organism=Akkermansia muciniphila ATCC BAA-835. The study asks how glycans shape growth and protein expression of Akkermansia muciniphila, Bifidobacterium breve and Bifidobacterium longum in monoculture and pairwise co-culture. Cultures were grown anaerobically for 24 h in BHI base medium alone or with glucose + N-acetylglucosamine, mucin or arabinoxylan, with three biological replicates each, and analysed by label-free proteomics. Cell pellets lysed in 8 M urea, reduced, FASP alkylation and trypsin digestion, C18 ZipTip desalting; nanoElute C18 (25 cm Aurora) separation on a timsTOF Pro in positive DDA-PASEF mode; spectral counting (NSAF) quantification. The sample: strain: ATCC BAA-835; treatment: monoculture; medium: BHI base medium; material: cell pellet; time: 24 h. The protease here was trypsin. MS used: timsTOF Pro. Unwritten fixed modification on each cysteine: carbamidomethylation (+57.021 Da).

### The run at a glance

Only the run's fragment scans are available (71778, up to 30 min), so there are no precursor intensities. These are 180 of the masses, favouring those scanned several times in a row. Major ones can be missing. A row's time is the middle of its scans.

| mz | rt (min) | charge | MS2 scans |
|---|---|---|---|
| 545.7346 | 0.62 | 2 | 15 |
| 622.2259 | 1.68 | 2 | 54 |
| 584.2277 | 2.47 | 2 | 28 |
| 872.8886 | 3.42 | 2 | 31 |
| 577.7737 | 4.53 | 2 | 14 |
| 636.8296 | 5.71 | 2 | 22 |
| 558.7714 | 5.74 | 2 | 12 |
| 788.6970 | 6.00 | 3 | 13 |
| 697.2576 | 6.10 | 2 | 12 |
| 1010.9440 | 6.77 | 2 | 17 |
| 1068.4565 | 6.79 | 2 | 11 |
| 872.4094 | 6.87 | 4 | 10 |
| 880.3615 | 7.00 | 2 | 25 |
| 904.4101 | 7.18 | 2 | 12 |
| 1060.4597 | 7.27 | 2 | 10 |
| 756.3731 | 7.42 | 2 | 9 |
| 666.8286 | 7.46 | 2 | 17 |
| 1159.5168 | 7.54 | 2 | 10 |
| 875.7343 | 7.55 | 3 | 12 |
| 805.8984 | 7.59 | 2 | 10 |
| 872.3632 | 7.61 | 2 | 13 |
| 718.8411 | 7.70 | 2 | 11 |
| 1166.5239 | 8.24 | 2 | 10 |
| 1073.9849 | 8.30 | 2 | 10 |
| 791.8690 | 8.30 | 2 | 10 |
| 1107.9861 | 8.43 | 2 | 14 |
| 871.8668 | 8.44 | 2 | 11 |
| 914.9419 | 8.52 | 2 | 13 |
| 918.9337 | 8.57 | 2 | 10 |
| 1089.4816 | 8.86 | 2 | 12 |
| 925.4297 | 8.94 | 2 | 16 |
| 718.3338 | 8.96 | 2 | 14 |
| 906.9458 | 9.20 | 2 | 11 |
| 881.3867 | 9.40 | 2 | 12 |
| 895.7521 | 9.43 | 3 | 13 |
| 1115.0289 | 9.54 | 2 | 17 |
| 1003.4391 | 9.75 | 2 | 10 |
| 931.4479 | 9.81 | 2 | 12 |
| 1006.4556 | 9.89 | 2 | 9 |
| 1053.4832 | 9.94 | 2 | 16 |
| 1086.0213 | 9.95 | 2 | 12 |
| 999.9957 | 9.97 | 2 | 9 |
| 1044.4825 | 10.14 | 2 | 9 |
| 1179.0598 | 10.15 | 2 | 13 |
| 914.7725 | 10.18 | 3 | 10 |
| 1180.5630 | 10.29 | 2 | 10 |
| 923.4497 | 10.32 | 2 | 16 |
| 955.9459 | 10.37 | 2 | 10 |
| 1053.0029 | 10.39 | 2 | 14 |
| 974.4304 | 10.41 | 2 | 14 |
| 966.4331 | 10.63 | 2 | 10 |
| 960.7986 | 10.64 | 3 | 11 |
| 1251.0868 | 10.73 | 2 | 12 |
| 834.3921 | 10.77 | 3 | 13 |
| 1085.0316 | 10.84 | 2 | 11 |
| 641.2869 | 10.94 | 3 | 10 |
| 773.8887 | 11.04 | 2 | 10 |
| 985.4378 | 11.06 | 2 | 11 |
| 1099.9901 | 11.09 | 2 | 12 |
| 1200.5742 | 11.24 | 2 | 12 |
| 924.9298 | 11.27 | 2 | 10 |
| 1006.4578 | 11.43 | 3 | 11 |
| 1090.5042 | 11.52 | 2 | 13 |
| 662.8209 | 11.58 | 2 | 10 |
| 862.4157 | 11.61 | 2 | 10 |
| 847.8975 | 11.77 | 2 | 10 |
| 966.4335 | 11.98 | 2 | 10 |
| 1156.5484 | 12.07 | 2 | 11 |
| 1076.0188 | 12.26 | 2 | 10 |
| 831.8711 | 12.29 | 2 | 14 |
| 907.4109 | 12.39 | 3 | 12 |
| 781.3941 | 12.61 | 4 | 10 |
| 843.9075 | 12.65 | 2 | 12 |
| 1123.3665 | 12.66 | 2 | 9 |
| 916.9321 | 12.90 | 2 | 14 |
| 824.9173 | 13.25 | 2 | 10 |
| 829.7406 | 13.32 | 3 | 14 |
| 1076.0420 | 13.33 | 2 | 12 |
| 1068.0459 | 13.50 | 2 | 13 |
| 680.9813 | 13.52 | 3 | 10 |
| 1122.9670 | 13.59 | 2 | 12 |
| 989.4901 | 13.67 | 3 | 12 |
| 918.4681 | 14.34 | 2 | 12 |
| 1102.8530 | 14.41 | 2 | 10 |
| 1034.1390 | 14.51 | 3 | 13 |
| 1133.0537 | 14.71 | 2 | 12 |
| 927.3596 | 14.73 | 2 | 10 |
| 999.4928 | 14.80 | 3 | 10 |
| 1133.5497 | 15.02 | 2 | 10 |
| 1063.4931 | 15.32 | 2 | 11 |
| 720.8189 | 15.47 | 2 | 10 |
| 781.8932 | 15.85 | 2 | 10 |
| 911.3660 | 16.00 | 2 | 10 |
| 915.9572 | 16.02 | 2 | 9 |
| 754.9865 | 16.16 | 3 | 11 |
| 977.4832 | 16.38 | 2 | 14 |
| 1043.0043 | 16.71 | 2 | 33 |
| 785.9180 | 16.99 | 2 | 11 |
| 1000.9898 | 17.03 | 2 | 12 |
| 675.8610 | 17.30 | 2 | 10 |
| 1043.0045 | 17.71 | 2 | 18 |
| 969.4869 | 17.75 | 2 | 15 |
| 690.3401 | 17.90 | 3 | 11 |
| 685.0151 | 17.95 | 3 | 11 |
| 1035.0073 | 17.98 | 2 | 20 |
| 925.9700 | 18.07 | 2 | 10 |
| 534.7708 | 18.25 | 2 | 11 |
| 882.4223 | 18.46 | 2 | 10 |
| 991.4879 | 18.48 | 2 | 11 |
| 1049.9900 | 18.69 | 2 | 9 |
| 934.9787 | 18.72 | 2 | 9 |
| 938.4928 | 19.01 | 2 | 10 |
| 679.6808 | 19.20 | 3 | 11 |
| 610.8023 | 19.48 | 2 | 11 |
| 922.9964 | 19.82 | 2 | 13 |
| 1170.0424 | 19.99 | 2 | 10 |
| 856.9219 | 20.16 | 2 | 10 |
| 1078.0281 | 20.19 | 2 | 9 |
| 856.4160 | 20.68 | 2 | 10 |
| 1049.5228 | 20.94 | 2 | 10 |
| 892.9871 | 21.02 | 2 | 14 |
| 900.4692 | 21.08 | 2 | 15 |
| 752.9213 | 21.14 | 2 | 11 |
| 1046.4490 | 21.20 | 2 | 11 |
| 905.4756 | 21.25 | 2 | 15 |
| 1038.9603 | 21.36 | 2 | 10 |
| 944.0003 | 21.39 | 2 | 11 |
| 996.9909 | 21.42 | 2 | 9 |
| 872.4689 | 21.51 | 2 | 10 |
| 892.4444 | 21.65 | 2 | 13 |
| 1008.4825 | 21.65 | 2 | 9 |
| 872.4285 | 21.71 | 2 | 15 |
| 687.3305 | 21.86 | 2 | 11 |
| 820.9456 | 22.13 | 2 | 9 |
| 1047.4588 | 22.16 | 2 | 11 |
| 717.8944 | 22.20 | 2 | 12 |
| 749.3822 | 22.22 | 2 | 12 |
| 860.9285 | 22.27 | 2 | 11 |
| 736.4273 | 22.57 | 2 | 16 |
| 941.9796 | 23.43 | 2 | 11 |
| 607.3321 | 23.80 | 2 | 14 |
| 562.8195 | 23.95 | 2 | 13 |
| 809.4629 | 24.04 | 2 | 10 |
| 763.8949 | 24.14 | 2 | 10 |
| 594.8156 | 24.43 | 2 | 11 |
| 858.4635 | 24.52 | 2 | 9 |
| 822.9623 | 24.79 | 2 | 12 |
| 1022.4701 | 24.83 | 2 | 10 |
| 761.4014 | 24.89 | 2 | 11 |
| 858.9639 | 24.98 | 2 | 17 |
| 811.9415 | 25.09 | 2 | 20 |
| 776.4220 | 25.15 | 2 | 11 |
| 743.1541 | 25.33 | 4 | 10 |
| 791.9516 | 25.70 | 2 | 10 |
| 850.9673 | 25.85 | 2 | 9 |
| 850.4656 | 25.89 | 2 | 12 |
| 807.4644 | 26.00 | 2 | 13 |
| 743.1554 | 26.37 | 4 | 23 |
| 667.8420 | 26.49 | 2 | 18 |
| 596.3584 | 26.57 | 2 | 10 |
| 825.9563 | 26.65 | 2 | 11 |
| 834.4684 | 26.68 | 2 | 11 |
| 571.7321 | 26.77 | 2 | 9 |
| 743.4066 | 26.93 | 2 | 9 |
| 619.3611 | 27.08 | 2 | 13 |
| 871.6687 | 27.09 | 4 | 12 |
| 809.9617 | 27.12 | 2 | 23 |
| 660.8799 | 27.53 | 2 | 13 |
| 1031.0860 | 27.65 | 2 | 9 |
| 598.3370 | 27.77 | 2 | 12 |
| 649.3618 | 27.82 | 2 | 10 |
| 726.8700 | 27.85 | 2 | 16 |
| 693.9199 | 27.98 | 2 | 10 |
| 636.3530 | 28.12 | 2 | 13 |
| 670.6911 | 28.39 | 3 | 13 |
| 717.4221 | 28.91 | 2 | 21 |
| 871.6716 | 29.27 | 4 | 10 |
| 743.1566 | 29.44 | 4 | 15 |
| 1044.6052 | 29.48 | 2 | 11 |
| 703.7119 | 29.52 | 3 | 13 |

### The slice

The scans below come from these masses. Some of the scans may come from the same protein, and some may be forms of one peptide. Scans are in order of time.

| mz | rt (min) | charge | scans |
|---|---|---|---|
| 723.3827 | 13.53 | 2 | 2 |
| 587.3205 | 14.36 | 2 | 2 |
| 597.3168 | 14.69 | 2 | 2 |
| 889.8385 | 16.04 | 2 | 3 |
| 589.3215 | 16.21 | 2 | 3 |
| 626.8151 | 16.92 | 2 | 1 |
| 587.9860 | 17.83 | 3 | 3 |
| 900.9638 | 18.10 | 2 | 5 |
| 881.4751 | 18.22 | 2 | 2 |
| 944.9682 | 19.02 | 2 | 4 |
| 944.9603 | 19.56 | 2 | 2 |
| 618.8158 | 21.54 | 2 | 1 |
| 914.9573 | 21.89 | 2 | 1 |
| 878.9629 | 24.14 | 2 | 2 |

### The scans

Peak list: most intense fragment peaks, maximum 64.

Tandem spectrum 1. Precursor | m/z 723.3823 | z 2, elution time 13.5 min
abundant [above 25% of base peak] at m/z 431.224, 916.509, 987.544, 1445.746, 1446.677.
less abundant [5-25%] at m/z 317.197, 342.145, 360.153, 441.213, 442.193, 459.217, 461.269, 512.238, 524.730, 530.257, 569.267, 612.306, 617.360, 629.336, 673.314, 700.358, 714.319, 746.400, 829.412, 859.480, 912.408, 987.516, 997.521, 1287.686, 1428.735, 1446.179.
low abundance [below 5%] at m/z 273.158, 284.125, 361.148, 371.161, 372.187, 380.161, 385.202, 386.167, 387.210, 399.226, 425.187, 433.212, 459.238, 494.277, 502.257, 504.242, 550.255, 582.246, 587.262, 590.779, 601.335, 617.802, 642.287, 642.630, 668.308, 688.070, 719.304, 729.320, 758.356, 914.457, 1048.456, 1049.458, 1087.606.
Ions assigned:
461.27: y4
617.36: y6
746.40: y7
859.48: y8
916.51: y9
987.54: y10
494.28: y10++
1287.69: y13
360.15: b4
459.22: b5
530.26: b6
700.36: b8
829.41: b9
342.15: b4-H2O
441.21: b5-H2O
442.19: b5-NH3
512.24: b6-H2O
569.27: b7-H2O
431.22: a5
502.26: a6
1445.75: prec
372.19: int SNVA
399.23: int LEGV
Proposed peptide: ASSNVAGLEGVSVQK
Assignment confidence: high
From: Hyalurononglucosaminidase (Amuc_0052, B2ULA9)

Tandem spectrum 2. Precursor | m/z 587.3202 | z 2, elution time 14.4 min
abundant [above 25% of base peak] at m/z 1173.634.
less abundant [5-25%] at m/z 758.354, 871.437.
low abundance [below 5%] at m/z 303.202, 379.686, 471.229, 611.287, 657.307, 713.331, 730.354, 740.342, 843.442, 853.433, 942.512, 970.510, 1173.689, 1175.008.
Ions assigned:
303.20: y3
471.23: b5
657.31: b6
758.35: b7
379.69: b7++
871.44: b8
970.51: b9
740.34: b7-H2O
853.43: b8-H2O
843.44: a8
942.51: a9
1173.63: prec
Proposed peptide: RGEGAWTLVGK
Assignment confidence: high
From: Hyalurononglucosaminidase (Amuc_0052, B2ULA9)

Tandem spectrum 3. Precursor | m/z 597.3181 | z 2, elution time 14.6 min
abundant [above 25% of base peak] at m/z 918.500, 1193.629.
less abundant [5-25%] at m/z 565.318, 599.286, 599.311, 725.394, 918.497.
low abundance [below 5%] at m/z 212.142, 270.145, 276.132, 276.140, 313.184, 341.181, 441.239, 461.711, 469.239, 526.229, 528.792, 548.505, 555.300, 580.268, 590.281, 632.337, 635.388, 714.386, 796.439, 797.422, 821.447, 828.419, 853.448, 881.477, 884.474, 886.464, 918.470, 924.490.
Ions assigned:
635.39: y5
821.45: y7
918.50: y8
276.14: b2
565.32: prec-CH4SO++
1193.63: prec
Proposed peptide: M[+15.9949]KPGEFISLR
Assignment confidence: fairly high
From: Hyalurononglucosaminidase (Amuc_0052, B2ULA9)

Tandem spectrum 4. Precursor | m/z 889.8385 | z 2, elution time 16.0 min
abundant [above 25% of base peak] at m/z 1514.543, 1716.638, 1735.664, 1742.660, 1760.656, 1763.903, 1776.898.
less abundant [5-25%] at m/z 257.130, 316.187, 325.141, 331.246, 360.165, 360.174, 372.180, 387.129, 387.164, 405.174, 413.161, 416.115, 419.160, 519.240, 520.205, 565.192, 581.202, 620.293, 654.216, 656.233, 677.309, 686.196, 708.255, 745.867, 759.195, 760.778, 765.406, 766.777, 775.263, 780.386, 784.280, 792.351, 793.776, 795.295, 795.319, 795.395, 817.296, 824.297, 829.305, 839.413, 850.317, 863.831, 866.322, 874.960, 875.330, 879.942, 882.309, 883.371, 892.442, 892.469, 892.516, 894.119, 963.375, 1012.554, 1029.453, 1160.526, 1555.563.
Ions assigned: no assignments
Proposed peptide: unassigned

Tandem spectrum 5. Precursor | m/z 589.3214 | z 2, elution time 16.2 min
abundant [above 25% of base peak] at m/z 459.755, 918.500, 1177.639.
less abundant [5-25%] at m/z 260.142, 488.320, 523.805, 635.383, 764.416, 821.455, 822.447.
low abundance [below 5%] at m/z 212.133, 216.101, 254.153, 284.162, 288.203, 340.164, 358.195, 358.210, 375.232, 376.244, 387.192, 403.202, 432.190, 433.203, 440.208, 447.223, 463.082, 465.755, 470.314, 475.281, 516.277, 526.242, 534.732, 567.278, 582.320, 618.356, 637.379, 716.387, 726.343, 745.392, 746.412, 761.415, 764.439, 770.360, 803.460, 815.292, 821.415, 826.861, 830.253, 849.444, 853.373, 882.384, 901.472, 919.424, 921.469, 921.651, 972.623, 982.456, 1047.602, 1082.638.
Against scan 3, the neutral mass is about 15.99 Da lighter. The peaks in common include scan 3's y5, y7 and y8. Moved by the same mass: scan 3's b2 to 260.14.
Ions assigned:
288.20: y2
375.23: y3
488.32: y4
635.38: y5
764.44: y6
821.46: y7
918.50: y8
459.76: y8++
523.81: y9++
260.14: b2
358.21: y3-NH3
470.31: y4-H2O
618.36: y5-NH3
746.41: y6-H2O
901.47: y8-NH3
340.16: b3-NH3
526.24: b5-NH3
1177.64: prec
447.22: int GEFI
Proposed peptide: MKPGEFISLR
Assignment confidence: high
From: Hyalurononglucosaminidase (Amuc_0052, B2ULA9)

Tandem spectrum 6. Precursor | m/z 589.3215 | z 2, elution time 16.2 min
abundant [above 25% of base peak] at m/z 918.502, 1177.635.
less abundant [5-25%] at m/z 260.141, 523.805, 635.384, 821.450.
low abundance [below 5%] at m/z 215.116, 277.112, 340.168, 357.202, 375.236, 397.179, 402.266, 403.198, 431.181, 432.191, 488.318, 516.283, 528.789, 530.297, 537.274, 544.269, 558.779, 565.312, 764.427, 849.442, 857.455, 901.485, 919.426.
The same precursor as scan 5 and at about the same time. Recurring here: that scan's b2, y3, y4, y5, y6, y7, y8 and y9++.
Ions assigned:
375.24: y3
488.32: y4
635.38: y5
764.43: y6
821.45: y7
918.50: y8
523.81: y9++
260.14: b2
357.20: b3
901.49: y8-NH3
340.17: b3-NH3
1177.64: prec
Proposed peptide: MKPGEFISLR
Assignment confidence: high
From: Hyalurononglucosaminidase (Amuc_0052, B2ULA9)

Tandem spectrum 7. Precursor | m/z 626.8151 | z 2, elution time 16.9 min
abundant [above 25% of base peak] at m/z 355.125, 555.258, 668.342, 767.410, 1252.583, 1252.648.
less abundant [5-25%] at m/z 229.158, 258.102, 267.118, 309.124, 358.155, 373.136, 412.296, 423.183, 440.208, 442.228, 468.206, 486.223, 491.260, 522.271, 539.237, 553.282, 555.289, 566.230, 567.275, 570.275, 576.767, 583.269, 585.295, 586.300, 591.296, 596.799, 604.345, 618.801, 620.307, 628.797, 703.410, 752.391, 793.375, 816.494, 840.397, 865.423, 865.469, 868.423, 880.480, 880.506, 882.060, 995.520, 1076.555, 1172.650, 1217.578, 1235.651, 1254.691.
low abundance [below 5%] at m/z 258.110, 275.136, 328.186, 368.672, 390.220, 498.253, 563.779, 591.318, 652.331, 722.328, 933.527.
Ions assigned:
555.26: y4
668.34: y5
767.41: y6
880.51: y7
995.52: y8
258.11: b2
373.14: b3
486.22: b4
585.30: b5
491.26: y4-CH4SO
604.35: y5-CH4SO
703.41: y6-CH4SO
816.49: y7-CH4SO
553.28: y9-H2O++
355.13: b3-H2O
468.21: b4-H2O
567.28: b5-H2O
328.19: int DIV
Proposed peptide: EQDIVLNM[+15.9949]FK
Assignment confidence: high
From: Hyalurononglucosaminidase (Amuc_0052, B2ULA9)

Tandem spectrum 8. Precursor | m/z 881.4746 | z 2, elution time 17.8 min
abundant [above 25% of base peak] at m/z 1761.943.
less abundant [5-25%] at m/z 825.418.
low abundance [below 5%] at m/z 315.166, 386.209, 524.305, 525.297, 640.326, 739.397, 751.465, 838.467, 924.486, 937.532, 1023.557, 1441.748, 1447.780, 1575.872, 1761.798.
Ions assigned:
386.21: y3
825.42: y7
924.49: y8
1023.56: y9
1447.78: y13
1575.87: y14
315.17: b3
525.30: b5
640.33: b6
739.40: b7
838.47: b8
937.53: b9
1761.94: prec
524.31: int PLDVV
Proposed peptide: ADKPLDVVVPNLDNPR
Assignment confidence: high
From: Hyalurononglucosaminidase (Amuc_0052, B2ULA9)

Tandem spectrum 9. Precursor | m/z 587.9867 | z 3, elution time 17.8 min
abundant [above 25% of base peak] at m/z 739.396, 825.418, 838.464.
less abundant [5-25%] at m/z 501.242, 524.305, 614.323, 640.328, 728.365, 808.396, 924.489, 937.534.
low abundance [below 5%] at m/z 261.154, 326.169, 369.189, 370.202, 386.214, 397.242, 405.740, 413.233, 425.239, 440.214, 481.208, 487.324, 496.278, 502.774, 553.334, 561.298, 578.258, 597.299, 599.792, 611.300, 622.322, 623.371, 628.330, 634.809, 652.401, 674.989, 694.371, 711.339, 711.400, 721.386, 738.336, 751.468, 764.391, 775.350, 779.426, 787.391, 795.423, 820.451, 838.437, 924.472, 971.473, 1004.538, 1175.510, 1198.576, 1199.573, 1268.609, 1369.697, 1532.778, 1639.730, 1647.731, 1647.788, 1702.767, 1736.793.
The same neutral mass as scan 8, at another charge and at about the same time. The peaks in common include scan 8's b6, b7, b8, b9, y3, y7 and y8.
Ions assigned:
386.21: y3
501.24: y4
614.32: y5
728.37: y6
825.42: y7
924.49: y8
640.33: b6
739.40: b7
370.20: b7++
838.46: b8
937.53: b9
369.19: y3-NH3
597.30: y5-NH3
711.34: y6-NH3
808.40: y7-NH3
622.32: b6-H2O
721.39: b7-H2O
820.45: b8-H2O
711.40: a7
326.17: int PLD
425.24: int PLDV
440.21: int PNLD
524.31: int PLDVV
623.37: int PLDVVV
Proposed peptide: ADKPLDVVVPNLDNPR
Assignment confidence: high
From: Hyalurononglucosaminidase (Amuc_0052, B2ULA9)
Likely also present: IEPHDLDYLDHPQEYIINK [z=4] - y2 261.15, y4 487.32, y6 779.43, y8 1004.54, y12 1532.78, y13 1647.79, b14 1702.77

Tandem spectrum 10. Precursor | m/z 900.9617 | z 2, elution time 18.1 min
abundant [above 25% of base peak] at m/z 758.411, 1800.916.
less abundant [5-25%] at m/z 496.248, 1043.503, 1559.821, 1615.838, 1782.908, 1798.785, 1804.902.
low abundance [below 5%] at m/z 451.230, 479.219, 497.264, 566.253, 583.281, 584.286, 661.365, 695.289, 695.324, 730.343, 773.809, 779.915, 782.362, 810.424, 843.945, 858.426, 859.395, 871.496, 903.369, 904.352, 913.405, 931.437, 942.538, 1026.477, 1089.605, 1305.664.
Ions assigned:
661.37: y7
758.41: y8
871.50: y9
942.54: y10
1089.61: y11
1305.66: y13
779.92: y16++
1615.84: y17
843.95: y18++
496.25: b6
583.28: b7
859.40: b9
1043.50: b11
479.22: b6-NH3
566.25: b7-NH3
695.29: b8-NH3
913.41: b10-NH3
1026.48: b11-NH3
1800.92: prec
Proposed peptide: NAGPGVSEFAIPAGTSAVR
Assignment confidence: high
From: Hyalurononglucosaminidase (Amuc_0052, B2ULA9)

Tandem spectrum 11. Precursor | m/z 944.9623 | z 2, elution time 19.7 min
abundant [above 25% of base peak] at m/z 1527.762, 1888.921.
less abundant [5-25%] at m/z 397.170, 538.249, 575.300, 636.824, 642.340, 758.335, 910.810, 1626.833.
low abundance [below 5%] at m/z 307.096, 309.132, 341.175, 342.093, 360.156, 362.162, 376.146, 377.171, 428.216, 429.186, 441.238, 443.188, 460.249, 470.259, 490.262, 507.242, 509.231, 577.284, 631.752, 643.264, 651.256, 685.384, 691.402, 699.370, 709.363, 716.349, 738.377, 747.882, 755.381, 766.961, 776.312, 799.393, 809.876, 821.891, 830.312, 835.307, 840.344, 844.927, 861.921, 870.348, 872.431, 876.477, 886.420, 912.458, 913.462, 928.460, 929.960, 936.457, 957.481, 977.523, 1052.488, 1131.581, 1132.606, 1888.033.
Ions assigned:
490.26: y4
876.48: y8
977.52: y9
1527.76: y15
1626.83: y16
758.34: b7
755.38: y15-H2O++
936.46: prec-NH3++
1888.92: prec
397.17: int PPSD
Proposed peptide: FDVPPSDPGTSLVSLSDR
Assignment confidence: fairly high
From: Hyalurononglucosaminidase (Amuc_0052, B2ULA9)

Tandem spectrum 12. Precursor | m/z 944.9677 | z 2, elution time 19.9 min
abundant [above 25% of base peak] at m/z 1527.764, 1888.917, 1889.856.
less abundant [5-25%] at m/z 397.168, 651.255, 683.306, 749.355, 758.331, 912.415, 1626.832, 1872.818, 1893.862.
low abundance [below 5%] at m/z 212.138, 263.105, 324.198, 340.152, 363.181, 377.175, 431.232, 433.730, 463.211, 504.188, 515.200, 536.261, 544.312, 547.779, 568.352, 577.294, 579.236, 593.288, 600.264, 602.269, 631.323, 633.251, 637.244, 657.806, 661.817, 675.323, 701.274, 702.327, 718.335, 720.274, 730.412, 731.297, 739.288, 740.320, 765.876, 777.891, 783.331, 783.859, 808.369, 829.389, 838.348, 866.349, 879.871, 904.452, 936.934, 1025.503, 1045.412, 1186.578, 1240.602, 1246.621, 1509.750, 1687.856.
Same precursor as scan 11 and at about the same time. Recurring here: scan 11's b7, y15 and y16.
Ions assigned:
377.18: y3
577.29: y5
1246.62: y12
1527.76: y15
1626.83: y16
263.11: b2
758.33: b7
912.42: b9
1509.75: y15-H2O
740.32: b7-H2O
1888.92: prec
Proposed peptide: FDVPPSDPGTSLVSLSDR
Assignment confidence: fairly high
From: Hyalurononglucosaminidase (Amuc_0052, B2ULA9)
Likely also present: ADTDTFSGALYGTWTER [z=2] - y6 749.36, b9 866.35, y8 1025.50, y11 1240.60

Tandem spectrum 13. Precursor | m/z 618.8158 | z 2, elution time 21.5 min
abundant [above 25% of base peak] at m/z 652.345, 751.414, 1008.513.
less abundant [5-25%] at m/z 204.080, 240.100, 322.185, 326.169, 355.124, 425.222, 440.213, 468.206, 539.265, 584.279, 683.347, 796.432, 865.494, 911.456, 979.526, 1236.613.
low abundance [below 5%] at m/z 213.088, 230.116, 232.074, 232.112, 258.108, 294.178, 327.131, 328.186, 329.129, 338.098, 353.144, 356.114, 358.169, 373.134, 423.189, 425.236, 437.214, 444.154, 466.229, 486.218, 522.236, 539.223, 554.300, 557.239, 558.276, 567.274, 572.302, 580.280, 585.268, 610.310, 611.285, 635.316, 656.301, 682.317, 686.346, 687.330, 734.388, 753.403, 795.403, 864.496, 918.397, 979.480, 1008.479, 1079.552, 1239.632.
Relative to scan 7, the neutral mass is about 16.00 Da lighter. The peaks in common include that scan's b2, b3 and b4. Moved by the same mass: scan 7's y4 to 539.27, y5 to 652.35, y6 to 751.41, y7 to 864.50, y8 to 979.53.
Ions assigned:
294.18: y2
425.22: y3
539.27: y4
652.35: y5
751.41: y6
864.50: y7
979.53: y8
554.30: y9++
258.11: b2
373.13: b3
486.22: b4
522.24: y4-NH3
635.32: y5-NH3
734.39: y6-NH3
240.10: b2-H2O
355.12: b3-H2O
356.11: b3-NH3
468.21: b4-H2O
567.27: b5-H2O
230.12: a2
610.31: prec-NH3++
328.19: int DIV
Proposed peptide: EQDIVLNMFK
Assignment confidence: high
From: Hyalurononglucosaminidase (Amuc_0052, B2ULA9)

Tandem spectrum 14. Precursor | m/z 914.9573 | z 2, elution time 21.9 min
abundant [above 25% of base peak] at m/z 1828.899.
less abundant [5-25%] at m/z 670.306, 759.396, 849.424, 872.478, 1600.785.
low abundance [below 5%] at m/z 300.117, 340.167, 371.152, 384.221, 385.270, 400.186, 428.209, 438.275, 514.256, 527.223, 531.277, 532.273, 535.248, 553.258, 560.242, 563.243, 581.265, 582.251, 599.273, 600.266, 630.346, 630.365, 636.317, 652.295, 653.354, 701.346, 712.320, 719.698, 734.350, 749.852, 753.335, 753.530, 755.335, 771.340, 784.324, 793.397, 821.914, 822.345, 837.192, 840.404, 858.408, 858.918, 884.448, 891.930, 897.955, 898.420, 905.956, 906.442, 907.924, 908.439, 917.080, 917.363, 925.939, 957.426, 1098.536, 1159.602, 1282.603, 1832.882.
Ions assigned:
630.35: y5
759.40: y6
872.48: y7
1159.60: y9
1600.79: y14
858.41: y15++
599.27: b6
670.31: b7
771.34: b8
957.43: b9
514.26: y4-NH3
652.30: b7-H2O
753.34: b8-H2O
905.96: prec-H2O++
906.44: prec-NH3++
1828.90: prec
371.15: int DGPT
Proposed peptide: LDGPTDATWLEVNLER
Assignment confidence: high
From: Hyalurononglucosaminidase (Amuc_0052, B2ULA9)

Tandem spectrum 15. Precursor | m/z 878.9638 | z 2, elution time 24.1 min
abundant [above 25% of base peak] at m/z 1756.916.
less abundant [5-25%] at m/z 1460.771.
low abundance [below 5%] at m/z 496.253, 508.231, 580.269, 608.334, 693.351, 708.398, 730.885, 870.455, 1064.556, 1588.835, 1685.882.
Ions assigned:
496.25: y4
708.40: y6
1064.56: y9
1460.77: y13
730.89: y13++
1588.84: y14
1685.88: y15
580.27: b6
693.35: b7
870.46: prec-NH3++
1756.92: prec
Proposed peptide: APQPDAIINEVIFSSR
Assignment confidence: fairly high
From: Hyalurononglucosaminidase (Amuc_0052, B2ULA9)

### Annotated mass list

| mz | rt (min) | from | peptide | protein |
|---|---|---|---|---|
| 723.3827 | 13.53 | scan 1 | ASSNVAGLEGVSVQK | Hyalurononglucosaminidase (B2ULA9) |
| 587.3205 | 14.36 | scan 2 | RGEGAWTLVGK | Hyalurononglucosaminidase (B2ULA9) |
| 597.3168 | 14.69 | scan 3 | M[+15.9949]KPGEFISLR | Hyalurononglucosaminidase (B2ULA9) |
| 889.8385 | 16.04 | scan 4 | unknown | - |
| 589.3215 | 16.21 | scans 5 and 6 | MKPGEFISLR | Hyalurononglucosaminidase (B2ULA9) |
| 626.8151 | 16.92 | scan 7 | EQDIVLNM[+15.9949]FK | Hyalurononglucosaminidase (B2ULA9) |
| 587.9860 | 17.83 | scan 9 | ADKPLDVVVPNLDNPR | Hyalurononglucosaminidase (B2ULA9) |
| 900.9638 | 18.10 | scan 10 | NAGPGVSEFAIPAGTSAVR | Hyalurononglucosaminidase (B2ULA9) |
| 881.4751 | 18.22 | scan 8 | ADKPLDVVVPNLDNPR | Hyalurononglucosaminidase (B2ULA9) |
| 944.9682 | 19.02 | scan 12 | FDVPPSDPGTSLVSLSDR | Hyalurononglucosaminidase (B2ULA9) |
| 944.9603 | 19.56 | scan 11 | FDVPPSDPGTSLVSLSDR | Hyalurononglucosaminidase (B2ULA9) |
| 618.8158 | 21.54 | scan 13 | EQDIVLNMFK | Hyalurononglucosaminidase (B2ULA9) |
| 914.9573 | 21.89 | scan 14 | LDGPTDATWLEVNLER | Hyalurononglucosaminidase (B2ULA9) |
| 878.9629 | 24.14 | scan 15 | APQPDAIINEVIFSSR | Hyalurononglucosaminidase (B2ULA9) |

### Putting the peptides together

- Scans 1, 2, 3, 5, 6, 7, 8, 9, 10, 11, 12, 13, 14 and 15: 9 peptides of Hyalurononglucosaminidase (Amuc_0052, B2ULA9). These scans cover residues 725-739, 755-780, 834-861, 869-884, 902-912, 914-932 and 937-952 of its 953 residues.